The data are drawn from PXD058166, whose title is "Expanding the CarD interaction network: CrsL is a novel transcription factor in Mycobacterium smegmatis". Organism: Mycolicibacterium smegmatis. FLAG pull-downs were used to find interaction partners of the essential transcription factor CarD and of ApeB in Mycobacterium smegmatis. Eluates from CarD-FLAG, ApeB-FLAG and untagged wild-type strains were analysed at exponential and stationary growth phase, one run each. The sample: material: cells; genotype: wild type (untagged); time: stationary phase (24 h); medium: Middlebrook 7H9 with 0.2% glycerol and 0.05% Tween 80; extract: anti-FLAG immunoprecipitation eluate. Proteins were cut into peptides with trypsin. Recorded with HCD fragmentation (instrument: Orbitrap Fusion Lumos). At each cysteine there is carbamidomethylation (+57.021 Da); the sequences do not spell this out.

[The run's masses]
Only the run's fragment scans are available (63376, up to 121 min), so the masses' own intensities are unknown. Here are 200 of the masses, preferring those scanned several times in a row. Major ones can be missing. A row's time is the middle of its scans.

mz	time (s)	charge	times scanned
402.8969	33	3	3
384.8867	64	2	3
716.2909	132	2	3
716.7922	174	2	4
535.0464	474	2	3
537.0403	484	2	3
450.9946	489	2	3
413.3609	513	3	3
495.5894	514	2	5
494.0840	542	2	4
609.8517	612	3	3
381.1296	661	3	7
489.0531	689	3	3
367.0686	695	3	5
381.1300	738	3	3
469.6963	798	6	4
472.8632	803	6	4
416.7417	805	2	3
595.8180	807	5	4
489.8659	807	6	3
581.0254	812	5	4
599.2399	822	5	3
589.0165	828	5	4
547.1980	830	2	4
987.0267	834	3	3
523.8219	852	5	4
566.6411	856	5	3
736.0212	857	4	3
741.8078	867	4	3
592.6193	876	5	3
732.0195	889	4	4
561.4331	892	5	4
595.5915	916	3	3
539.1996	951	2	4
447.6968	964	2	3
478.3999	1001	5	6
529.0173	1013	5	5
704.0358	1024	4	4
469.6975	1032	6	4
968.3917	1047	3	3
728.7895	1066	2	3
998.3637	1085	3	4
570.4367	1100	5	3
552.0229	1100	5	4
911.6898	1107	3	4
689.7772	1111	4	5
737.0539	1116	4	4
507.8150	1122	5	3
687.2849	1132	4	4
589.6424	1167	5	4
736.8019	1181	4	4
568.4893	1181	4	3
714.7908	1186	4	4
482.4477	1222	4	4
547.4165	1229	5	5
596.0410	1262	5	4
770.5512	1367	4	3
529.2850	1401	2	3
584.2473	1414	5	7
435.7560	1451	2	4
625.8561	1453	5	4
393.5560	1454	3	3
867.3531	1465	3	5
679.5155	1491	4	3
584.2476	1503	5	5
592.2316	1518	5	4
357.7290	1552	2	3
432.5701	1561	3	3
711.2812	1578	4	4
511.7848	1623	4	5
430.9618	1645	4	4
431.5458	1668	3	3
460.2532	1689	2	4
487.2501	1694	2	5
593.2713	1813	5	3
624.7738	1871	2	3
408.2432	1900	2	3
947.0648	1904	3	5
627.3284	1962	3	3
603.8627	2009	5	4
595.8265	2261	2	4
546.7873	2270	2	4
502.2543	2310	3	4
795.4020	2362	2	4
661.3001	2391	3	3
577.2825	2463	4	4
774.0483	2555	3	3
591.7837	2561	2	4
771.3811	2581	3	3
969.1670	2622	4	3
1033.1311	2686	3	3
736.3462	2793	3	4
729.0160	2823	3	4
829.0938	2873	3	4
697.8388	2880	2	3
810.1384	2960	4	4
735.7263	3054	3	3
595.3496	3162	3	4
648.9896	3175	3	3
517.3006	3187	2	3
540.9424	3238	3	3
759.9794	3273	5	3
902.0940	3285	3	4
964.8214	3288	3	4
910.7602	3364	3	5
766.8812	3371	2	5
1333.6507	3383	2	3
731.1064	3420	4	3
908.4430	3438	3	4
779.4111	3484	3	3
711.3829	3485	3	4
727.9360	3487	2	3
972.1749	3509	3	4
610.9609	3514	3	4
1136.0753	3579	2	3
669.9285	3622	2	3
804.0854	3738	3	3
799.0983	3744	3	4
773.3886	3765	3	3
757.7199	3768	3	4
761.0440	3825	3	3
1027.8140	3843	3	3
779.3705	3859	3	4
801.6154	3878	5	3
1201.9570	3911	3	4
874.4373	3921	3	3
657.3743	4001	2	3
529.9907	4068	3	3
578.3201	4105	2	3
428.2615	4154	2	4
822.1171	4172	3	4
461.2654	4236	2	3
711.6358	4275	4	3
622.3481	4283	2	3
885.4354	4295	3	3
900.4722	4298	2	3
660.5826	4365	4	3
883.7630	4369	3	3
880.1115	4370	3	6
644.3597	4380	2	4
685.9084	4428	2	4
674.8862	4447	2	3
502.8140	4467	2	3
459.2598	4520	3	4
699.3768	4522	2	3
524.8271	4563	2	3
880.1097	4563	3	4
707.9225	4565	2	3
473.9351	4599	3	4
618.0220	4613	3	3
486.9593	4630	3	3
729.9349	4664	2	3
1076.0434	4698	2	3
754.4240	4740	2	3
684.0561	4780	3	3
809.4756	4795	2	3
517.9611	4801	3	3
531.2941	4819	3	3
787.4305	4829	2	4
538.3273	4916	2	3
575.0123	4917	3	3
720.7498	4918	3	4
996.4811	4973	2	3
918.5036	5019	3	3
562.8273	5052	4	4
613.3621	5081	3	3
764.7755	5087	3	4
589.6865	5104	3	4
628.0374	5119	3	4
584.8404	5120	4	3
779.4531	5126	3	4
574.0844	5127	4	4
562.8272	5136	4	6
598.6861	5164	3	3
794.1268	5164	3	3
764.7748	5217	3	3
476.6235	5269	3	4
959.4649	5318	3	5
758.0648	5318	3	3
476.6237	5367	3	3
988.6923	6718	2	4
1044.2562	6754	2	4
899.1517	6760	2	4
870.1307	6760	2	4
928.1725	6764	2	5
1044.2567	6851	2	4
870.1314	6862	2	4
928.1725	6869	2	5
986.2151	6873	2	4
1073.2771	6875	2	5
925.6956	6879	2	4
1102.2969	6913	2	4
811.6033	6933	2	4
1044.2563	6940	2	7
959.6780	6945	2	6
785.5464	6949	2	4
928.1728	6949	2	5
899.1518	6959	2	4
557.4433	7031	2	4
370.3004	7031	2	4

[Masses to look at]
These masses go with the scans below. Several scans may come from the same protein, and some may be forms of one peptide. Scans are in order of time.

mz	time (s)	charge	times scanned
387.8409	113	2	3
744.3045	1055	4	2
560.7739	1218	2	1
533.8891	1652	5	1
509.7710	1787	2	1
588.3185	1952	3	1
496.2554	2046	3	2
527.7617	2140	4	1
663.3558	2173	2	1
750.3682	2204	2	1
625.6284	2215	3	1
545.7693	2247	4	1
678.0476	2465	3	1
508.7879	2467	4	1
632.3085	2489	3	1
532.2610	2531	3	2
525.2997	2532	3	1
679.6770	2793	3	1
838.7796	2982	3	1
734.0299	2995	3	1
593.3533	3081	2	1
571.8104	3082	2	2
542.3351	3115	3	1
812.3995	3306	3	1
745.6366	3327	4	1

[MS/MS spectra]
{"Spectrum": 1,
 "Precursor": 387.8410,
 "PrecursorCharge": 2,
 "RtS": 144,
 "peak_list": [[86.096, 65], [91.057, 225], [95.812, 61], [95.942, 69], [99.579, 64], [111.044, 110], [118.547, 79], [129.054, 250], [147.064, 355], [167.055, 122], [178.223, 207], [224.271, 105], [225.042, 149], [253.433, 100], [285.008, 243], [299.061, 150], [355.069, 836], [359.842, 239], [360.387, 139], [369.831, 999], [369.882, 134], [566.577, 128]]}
ID: no reliable match

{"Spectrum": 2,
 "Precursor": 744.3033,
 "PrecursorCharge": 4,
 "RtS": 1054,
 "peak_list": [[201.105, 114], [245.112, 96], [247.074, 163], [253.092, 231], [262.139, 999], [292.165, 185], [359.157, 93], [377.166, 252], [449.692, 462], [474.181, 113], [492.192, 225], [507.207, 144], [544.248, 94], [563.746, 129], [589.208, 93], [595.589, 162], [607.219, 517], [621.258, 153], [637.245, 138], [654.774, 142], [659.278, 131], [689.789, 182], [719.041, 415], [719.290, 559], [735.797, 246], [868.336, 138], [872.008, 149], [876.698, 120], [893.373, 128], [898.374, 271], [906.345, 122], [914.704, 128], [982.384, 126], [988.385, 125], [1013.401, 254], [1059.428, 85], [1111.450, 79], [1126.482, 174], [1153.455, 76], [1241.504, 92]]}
ID: unassigned

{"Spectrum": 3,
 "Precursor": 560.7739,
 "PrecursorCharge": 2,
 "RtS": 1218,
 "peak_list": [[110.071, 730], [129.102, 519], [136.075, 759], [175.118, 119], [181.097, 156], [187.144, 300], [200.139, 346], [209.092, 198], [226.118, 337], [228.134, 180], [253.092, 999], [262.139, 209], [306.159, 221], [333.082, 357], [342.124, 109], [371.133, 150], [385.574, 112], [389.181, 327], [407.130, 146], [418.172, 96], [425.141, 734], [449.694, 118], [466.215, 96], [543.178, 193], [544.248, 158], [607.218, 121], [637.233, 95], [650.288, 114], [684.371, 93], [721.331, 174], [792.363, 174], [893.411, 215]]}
ID: NLTAAGTADMR
Match confidence: 99%
Peak annotations: 175.12: y1; 200.14: a2; 228.13: b2; 306.16: y2; 650.29: y6; 721.33: y7; 792.36: y8; 893.41: y9

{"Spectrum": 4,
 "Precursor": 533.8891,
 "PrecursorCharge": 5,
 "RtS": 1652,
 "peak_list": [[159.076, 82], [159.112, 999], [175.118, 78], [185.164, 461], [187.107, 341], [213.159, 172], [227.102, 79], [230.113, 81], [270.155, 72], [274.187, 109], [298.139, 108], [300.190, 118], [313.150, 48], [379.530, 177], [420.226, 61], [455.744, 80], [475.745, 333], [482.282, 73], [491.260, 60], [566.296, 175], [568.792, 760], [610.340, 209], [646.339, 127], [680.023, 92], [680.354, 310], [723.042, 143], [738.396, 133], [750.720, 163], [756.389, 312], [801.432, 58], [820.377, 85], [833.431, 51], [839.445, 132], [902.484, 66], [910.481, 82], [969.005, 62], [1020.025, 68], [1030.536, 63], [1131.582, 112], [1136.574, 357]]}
ID: SVLVTGATGTLGHHVVPEATQAGHAVR
Match confidence: 99%
Peak annotations: 159.08: TG internal; 159.11: a2; 175.12: y1; 185.16: VL-CO internal; 187.11: b2; 213.16: VL internal; 227.10: PE internal; 230.11: TQ internal; 270.16: y5^2; 274.19: y2; 298.14: PEA internal; 300.19: b3; 379.53: y11^3; 420.23: y8^2; 455.74: y9^2; 482.28: y4; 491.26: y14^3; 568.79: y11^2; 610.34: y6; 646.34: y19^3; 680.02: y20^3; 738.40: y7; 756.39: y23^3; 833.43: y16^2; 839.45: y8; 910.48: y9; 969.01: y19^2; 1020.03: b21-NH3^2; 1136.57: y11

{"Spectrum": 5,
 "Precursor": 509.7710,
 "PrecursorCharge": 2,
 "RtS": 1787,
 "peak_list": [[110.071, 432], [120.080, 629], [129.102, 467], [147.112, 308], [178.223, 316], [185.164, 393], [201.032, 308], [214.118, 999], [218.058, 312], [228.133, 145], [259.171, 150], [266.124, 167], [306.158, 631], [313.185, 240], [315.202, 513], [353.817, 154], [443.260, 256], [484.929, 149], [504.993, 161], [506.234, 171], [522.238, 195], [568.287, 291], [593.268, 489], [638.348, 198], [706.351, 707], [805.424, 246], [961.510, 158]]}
ID: VNVLATDMR
Match confidence: 99%
Peak annotations: 214.12: b2; 306.16: y2; 313.19: b3; 593.27: y5; 706.35: y6; 805.42: y7

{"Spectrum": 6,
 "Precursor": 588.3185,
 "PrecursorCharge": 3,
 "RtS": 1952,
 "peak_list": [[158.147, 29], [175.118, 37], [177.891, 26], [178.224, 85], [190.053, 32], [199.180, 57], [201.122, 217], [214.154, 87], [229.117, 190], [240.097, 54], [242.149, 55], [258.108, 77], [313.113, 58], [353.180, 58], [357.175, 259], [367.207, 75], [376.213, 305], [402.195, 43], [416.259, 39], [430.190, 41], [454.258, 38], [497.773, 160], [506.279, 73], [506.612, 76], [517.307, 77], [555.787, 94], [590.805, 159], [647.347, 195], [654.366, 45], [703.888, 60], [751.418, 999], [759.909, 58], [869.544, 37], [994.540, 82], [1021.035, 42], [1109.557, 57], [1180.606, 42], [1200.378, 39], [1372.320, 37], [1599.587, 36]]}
ID: VEQLLADSGVPHTIQR
Match confidence: 99%
Peak annotations: 175.12: y1; 201.12: a2; 214.15: QL-CO internal; 229.12: b2; 240.10: EQ-H2O internal; 242.15: QL internal; 258.11: EQ internal; 357.18: b3; 367.21: y6-H2O^2; 376.21: y6^2; 416.26: y3; 454.26: y8^2; 497.77: y9^2; 517.31: y4; 590.81: y11^2; 647.35: y12^2; 654.37: y5; 703.89: y13^2; 751.42: y6; 994.54: y9; 1109.56: y10; 1180.61: y11

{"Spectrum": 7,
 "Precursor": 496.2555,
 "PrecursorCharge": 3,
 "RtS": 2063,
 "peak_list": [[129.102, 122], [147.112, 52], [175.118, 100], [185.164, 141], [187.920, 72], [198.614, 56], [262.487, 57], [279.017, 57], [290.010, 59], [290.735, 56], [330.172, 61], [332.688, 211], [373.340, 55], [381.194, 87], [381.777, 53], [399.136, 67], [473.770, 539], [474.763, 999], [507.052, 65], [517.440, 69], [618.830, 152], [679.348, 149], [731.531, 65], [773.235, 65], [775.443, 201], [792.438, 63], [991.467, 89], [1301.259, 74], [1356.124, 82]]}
ID: not identified

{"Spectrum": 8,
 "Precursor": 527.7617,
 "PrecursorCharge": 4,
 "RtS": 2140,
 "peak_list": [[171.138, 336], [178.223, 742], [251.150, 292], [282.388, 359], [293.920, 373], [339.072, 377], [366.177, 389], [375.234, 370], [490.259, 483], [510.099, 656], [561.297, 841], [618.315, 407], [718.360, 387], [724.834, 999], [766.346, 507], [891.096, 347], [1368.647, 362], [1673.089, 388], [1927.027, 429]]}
ID: IHDLPEDERDEVVADLSR
Match confidence: 90%
Peak annotations: 251.15: b2; 366.18: b3; 375.23: y3; 490.26: y4; 561.30: y5; 724.83: b12^2

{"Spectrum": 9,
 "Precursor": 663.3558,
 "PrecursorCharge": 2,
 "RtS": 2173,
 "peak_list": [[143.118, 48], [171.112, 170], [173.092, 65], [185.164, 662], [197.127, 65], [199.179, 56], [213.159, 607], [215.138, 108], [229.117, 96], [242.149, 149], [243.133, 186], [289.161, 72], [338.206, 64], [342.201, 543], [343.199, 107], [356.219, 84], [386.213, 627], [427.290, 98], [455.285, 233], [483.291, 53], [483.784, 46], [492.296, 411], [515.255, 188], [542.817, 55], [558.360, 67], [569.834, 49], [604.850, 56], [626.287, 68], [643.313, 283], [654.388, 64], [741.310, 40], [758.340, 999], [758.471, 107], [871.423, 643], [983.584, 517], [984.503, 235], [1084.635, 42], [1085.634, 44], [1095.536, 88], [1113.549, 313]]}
ID: LVELIDQEPGGR
Match confidence: 99%
Peak annotations: 185.16: a2; 213.16: b2; 215.14: EL-CO internal; 229.12: VE internal; 243.13: EL internal; 289.16: y3; 338.21: ELI-H2O internal; 342.20: b3; 356.22: ELI internal; 386.21: y4; 427.29: a4; 455.29: b4; 515.26: y5; 626.29: y6-NH3; 643.31: y6; 741.31: y7-NH3; 758.34: y7; 871.42: y8; 984.50: y9; 1095.54: y10-H2O; 1113.55: y10
Likely also present: VAATPQTVGQILK [z=2] - 171.11: b2; 242.15: b3; 343.20: b4; 558.36: y5; 758.47: y7; 983.58: y9; 1084.64: y10

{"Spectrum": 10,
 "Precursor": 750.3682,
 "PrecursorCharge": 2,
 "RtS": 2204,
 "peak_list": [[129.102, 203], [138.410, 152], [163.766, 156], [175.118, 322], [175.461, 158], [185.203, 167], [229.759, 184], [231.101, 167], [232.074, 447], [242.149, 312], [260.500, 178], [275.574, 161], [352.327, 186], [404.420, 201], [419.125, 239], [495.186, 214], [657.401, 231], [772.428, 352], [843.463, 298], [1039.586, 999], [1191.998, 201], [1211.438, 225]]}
ID: ACNDPVADQLLQR
Match confidence: 99%
Peak annotations: 175.12: y1; 232.07: b2; 242.15: QL internal; 657.40: y5; 772.43: y6; 843.46: y7; 1039.59: y9

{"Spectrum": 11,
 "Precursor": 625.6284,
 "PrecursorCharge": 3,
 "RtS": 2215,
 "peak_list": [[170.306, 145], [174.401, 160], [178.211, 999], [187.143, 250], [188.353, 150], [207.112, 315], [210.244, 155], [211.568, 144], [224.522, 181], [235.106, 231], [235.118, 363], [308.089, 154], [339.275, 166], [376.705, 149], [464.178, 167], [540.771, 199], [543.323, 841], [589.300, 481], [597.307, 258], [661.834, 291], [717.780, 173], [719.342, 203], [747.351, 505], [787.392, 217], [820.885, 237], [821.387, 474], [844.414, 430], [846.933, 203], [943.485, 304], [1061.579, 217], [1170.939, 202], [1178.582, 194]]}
ID: FSFGGSDPHVADDPSLAR
Match confidence: 90%
Peak annotations: 207.11: a2; 235.11: b2; 540.77: y10^2; 543.32: y5; 589.30: y11^2; 747.35: y15^2; 820.89: y16^2; 844.41: y8; 943.49: y9

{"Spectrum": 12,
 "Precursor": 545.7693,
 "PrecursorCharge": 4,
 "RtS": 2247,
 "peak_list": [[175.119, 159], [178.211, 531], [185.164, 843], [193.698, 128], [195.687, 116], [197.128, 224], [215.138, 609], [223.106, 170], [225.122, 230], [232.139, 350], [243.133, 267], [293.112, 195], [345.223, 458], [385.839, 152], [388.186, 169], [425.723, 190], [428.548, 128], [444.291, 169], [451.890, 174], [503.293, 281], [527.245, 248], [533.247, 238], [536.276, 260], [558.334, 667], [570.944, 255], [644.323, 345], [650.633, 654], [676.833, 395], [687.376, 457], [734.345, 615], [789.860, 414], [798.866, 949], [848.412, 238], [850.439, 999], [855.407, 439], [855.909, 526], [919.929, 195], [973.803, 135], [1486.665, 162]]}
ID: LVEELEDACDKFEVAKER
Match confidence: 90%
Peak annotations: 175.12: y1; 185.16: a2; 503.29: y4; 676.83: y11^2; 734.35: y12^2; 798.87: y13^2; 855.41: y14^2; 855.91: y14^2 iso1; 919.93: y15^2

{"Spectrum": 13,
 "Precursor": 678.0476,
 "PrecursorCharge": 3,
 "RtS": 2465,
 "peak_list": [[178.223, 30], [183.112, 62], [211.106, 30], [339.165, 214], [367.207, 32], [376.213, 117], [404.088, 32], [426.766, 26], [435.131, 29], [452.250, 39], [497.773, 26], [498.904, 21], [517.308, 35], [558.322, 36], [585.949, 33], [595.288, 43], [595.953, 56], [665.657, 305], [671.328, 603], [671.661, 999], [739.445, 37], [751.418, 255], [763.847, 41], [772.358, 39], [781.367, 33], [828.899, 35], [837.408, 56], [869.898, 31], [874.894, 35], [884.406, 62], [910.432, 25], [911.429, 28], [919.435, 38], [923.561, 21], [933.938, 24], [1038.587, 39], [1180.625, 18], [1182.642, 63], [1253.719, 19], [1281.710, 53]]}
Compared with scan 6, this peptide measures about 269.19 Da heavier. Recurring here: that scan's y4, y6, y6^2 and y9^2.
ID: LRVEQLLADSGVPHTIQR
Match confidence: 90%
Peak annotations: 367.21: y6-H2O^2; 376.21: y6^2; 426.77: b7^2; 497.77: y9^2; 517.31: y4; 739.45: b6; 751.42: y6; 923.56: b8; 1038.59: b9; 1182.64: b11; 1253.72: a12; 1281.71: b12

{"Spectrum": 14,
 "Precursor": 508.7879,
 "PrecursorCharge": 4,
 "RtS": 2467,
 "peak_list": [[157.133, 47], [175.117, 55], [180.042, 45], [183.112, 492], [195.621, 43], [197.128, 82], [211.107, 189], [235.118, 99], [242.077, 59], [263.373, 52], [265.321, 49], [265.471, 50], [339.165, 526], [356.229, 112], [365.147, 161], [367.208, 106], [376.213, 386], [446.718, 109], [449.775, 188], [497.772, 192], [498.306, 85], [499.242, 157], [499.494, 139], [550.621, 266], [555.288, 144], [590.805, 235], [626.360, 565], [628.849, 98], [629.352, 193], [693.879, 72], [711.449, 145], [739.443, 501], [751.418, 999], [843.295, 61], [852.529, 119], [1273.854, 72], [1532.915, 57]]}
Same neutral mass as scan 13, at another charge and at about the same time. The peaks in common include that scan's b6, y6, y6^2 and y9^2.
ID: LRVEQLLADSGVPHTIQR
Match confidence: 90%
Peak annotations: 175.12: y1; 197.13: VP internal; 235.12: PH internal; 367.21: y6-H2O^2; 376.21: y6^2; 497.77: y9^2; 498.31: b4; 555.29: y10^2; 590.81: y11^2; 626.36: b5; 711.45: a6; 739.44: b6; 751.42: y6; 852.53: b7

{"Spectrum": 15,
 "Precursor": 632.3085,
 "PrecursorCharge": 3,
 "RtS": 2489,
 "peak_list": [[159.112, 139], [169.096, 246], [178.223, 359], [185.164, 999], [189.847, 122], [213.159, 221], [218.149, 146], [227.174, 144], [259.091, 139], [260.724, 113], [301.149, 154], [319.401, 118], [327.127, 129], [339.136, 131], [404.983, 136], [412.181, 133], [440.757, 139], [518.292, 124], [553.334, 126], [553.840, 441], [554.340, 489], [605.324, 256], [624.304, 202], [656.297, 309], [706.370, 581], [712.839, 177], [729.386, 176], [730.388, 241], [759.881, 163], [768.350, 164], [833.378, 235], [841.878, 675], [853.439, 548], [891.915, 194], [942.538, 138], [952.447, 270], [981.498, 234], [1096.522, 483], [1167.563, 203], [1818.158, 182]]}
Compared with scan 12, this peptide measures about 285.14 Da lighter. Moved by the same mass, divided by the ion's charge: that scan's y4 to 218.15 (y2 here), y13^2 to 656.30 (y11^2 here), y14^2 to 712.84 (y12^2 here).
ID: LVEELEDACDKFEVAK
Match confidence: 90%
Peak annotations: 159.11: y3^2; 185.16: a2; 213.16: b2; 218.15: y2; 656.30: y11^2; 712.84: y12^2; 768.35: y13-H2O^2; 841.88: y14^2

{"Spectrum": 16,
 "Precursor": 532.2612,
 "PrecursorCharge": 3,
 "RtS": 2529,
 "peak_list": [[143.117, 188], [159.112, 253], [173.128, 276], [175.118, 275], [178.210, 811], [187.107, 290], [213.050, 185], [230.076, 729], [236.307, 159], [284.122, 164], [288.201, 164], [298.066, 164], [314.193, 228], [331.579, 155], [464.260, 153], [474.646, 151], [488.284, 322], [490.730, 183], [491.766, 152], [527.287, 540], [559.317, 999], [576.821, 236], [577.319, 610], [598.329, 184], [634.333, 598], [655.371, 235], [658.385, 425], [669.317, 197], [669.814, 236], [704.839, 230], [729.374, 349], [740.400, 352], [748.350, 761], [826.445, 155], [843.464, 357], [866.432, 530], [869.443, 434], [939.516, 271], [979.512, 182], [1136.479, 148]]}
ID: VSADENLHMIFYR
Match confidence: 99%
Peak annotations: 159.11: a2; 175.12: y1; 187.11: b2; 598.33: y4; 669.32: y10^2; 669.81: y10^2 iso1; 704.84: y11^2; 729.37: y5; 748.35: y12^2; 866.43: y6; 979.51: y7

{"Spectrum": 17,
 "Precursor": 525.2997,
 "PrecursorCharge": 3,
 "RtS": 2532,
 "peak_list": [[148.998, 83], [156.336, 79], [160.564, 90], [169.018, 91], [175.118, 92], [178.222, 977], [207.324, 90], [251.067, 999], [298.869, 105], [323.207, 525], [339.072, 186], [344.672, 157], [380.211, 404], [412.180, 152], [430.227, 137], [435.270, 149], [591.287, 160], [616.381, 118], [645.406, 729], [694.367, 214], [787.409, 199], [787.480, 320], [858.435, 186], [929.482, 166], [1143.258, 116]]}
ID: FGRTEPVAAPILFR
Match confidence: 99%
Peak annotations: 175.12: y1; 323.21: y5^2; 344.67: b6^2; 435.27: y3; 591.29: b5; 645.41: y5; 787.41: b7; 787.48: y7; 929.48: b9

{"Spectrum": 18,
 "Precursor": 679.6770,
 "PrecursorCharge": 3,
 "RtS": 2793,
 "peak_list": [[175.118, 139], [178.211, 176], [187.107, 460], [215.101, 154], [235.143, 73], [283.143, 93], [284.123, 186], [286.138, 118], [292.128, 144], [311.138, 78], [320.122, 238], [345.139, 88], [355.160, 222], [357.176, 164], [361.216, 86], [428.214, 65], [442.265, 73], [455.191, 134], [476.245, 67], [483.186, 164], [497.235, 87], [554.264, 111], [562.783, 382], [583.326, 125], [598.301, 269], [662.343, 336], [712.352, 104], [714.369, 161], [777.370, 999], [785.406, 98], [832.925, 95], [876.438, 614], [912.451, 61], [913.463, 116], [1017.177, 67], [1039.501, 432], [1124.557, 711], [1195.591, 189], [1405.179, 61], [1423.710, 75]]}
ID: DVSAAGLDIAPNQAMASLHR
Match confidence: 99%
Peak annotations: 175.12: y1; 187.11: a2; 215.10: b2; 284.12: b3-H2O; 286.14: GLD internal; 355.16: b4-H2O; 357.18: AGLD internal; 554.26: y10-NH3^2; 562.78: y10^2; 583.33: y5; 598.30: y11^2; 712.35: y13^2; 714.37: y6; 785.41: y7; 832.93: y16^2; 913.46: b10; 1124.56: b12; 1195.59: y11; 1423.71: y13

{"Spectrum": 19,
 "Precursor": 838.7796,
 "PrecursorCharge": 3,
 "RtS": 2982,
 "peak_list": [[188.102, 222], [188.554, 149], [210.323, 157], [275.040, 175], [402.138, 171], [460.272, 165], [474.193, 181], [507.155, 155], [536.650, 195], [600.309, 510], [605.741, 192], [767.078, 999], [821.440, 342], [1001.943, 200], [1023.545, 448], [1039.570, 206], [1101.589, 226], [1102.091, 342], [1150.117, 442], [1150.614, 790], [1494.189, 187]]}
ID: NTPGVTGFVGATSRPSPLSLDDVVK
Match confidence: 60%
Peak annotations: 188.10: a2; 460.27: y4; 767.08: y23^3; 821.44: y16^2; 1023.55: y20^2; 1101.59: y22^2; 1102.09: y22^2 iso1; 1150.12: y23^2; 1150.61: y23^2 iso1

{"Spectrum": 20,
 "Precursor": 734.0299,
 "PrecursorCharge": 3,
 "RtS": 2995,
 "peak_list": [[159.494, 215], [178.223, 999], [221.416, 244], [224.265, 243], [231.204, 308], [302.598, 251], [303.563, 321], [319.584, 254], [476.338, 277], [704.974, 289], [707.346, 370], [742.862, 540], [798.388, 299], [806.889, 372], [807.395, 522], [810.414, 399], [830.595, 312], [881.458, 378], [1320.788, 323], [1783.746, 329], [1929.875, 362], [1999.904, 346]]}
ID: ATTNSLQAAQDFAANAAHELR
Match confidence: 90%
Peak annotations: 707.35: y13^2; 742.86: y14^2; 798.39: y15-NH3^2; 806.89: y15^2; 807.40: y15^2 iso1; 810.41: y7; 881.46: y8

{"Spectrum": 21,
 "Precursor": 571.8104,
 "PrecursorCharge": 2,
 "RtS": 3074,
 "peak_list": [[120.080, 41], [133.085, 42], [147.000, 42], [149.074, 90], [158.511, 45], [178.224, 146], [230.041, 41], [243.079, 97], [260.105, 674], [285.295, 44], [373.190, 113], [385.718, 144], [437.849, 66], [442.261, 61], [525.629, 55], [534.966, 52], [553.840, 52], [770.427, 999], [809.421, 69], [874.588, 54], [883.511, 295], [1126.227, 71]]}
ID: MQLPQWLAR
Match confidence: 90%
Peak annotations: 243.08: b2-NH3; 260.11: b2; 373.19: b3; 385.72: y6^2; 442.26: y7^2; 770.43: y6; 883.51: y7

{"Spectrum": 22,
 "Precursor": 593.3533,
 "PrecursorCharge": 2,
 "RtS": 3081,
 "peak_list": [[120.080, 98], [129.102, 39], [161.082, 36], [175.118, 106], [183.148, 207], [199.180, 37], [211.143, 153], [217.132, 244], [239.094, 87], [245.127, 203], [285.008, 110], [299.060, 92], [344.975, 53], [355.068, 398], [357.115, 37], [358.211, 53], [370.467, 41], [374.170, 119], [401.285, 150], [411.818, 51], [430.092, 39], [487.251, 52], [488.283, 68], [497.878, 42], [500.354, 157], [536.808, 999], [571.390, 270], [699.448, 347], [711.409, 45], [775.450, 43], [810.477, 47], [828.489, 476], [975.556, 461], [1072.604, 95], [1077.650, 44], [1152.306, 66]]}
ID: LPFEQAVLLR
Match confidence: 99%
Peak annotations: 120.08: imm. F; 175.12: y1; 183.15: a2; 211.14: b2; 217.13: PF-CO internal; 245.13: PF internal; 358.21: b3; 374.17: PFE internal; 401.29: y3; 487.25: b4; 488.28: y8^2; 500.35: y4; 536.81: y9^2; 571.39: y5; 699.45: y6; 810.48: y7-H2O; 828.49: y7; 975.56: y8; 1072.60: y9

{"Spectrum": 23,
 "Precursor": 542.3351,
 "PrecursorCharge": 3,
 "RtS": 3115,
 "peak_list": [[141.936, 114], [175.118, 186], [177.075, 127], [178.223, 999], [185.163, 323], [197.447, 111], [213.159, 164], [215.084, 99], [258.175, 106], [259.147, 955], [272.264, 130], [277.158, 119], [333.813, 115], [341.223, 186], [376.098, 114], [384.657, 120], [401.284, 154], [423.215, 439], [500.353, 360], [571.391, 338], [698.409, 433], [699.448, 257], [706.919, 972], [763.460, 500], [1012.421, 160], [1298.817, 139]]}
Compared with scan 22, this peptide measures about 439.29 Da heavier. Recurring here: scan 22's y1, y3, y4, y5 and y6.
ID: VLARLPFEQAVLLR
Match confidence: 99%
Peak annotations: 175.12: y1; 185.16: a2; 213.16: b2; 401.28: y3; 500.35: y4; 571.39: y5; 698.41: y12-NH3^2; 699.45: y6; 706.92: y12^2; 763.46: y13^2

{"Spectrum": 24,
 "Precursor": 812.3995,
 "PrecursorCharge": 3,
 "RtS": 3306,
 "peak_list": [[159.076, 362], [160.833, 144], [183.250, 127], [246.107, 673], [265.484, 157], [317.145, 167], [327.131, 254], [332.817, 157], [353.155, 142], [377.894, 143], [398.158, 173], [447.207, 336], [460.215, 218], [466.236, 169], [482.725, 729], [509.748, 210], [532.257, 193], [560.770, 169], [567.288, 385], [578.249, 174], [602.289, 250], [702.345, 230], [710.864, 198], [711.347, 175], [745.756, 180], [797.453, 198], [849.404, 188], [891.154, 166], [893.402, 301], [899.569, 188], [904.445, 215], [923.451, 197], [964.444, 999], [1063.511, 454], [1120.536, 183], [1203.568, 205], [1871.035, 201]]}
ID: SGAHLTPDNAVGTVTFQQYLASGT
Match confidence: 90%
Peak annotations: 159.08: y2-H2O; 246.11: y3-H2O; 317.15: y4-H2O; 327.13: PDN internal; 353.16: b4; 447.21: b9^2; 466.24: b5; 482.73: b10^2; 532.26: b11^2; 560.77: b12^2; 567.29: b6; 602.29: b13-H2O^2; 702.35: b15-H2O^2; 711.35: b15^2; 849.40: y8-H2O; 893.40: b9; 964.44: b10; 1063.51: b11; 1120.54: b12; 1203.57: b13-H2O

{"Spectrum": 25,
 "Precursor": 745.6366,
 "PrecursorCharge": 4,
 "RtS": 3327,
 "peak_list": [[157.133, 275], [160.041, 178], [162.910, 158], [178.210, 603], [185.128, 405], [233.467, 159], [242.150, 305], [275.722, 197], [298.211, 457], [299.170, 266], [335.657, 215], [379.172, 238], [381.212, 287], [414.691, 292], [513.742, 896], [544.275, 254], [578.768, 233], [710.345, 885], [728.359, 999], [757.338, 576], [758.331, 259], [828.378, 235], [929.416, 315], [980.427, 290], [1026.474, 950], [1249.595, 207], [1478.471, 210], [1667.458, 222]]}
ID: LALACAVVGRPELVFLDEPTAGMDAHAR
Match confidence: 60%
Peak annotations: 157.13: a2; 185.13: b2; 298.21: b3; 379.17: y7^2; 414.69: y8^2; 513.74: y10^2; 757.34: y7; 828.38: y8; 929.42: y9; 1026.47: y10

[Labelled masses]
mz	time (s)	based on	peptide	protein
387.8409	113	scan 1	unknown	-
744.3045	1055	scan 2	unknown	-
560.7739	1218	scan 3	NLTAAGTADMR	Peptidase (I7G2T3)
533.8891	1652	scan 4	SVLVTGATGTLGHHVVPEATQAGHAVR	NAD(P)-binding domain-containing protein (I7GE98)
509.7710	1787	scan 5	VNVLATDMR	ABC transporter ATP-binding protein (I7GAI5)
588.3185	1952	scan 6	VEQLLADSGVPHTIQR	NAD(P)-binding domain-containing protein (I7GE98)
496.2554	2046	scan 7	unknown	-
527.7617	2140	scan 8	IHDLPEDERDEVVADLSR	histidine kinase (A0QP22)
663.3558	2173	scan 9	LVELIDQEPGGR	NAD(P)-binding domain-containing protein (I7GE98)
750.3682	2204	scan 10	ACNDPVADQLLQR	des
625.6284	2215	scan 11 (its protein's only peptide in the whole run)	FSFGGSDPHVADDPSLAR	Catalase-related peroxidase (I7FMY4) (rests on one peptide)
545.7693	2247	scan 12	LVEELEDACDKFEVAKER	des
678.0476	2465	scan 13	LRVEQLLADSGVPHTIQR	NAD(P)-binding domain-containing protein (I7GE98)
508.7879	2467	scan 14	LRVEQLLADSGVPHTIQR	NAD(P)-binding domain-containing protein (I7GE98)
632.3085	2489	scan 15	LVEELEDACDKFEVAK	des
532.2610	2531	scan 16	VSADENLHMIFYR	des
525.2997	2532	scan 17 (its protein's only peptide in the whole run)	FGRTEPVAAPILFR	Mycothiol-dependent maleylpyruvate isomerase metal-binding domain-containing protein (I7F5N8) (rests on one peptide)
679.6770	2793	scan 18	DVSAAGLDIAPNQAMASLHR	des
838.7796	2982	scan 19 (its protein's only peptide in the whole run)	NTPGVTGFVGATSRPSPLSLDDVVK (uncertain)	nusG, if the peptide is right (rests on one peptide)
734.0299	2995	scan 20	ATTNSLQAAQDFAANAAHELR	histidine kinase (A0QP22)
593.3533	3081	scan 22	LPFEQAVLLR	Peptidase (I7G2T3)
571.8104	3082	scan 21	MQLPQWLAR	Peptidase (I7G2T3)
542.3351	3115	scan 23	VLARLPFEQAVLLR	Peptidase (I7G2T3)
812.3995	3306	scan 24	SGAHLTPDNAVGTVTFQQYLASGT	NAD(P)-binding domain-containing protein (I7GE98)
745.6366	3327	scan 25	LALACAVVGRPELVFLDEPTAGMDAHAR (uncertain)	ABC transporter ATP-binding protein (I7GAI5), if the peptide is right

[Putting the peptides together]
- Scans 3, 21, 22 and 23: 4 peptides of Peptidase (MSMEI_0941, I7G2T3). These scans cover residues 1-9, 71-81 and 111-124 of its 126 residues.
- Scans 4, 6, 9, 13, 14 and 24: 5 peptides of NAD(P)-binding domain-containing protein (MSMEI_5350, I7GE98). These scans cover residues 7-33, 120-137, 178-189 and 233-256 of its 256 residues.
- Scans 8 and 20: 2 peptides of histidine kinase (MSMEG_0246, A0QP22). These scans cover residues 218-238 and 253-270 of its 450 residues.
- Scans 10, 12, 15, 16 and 18: 5 peptides of Acyl-acyl-carrier protein desaturase DesA1 (des, I7FL78). These scans cover residues 181-226 and 293-310 of its 334 residues.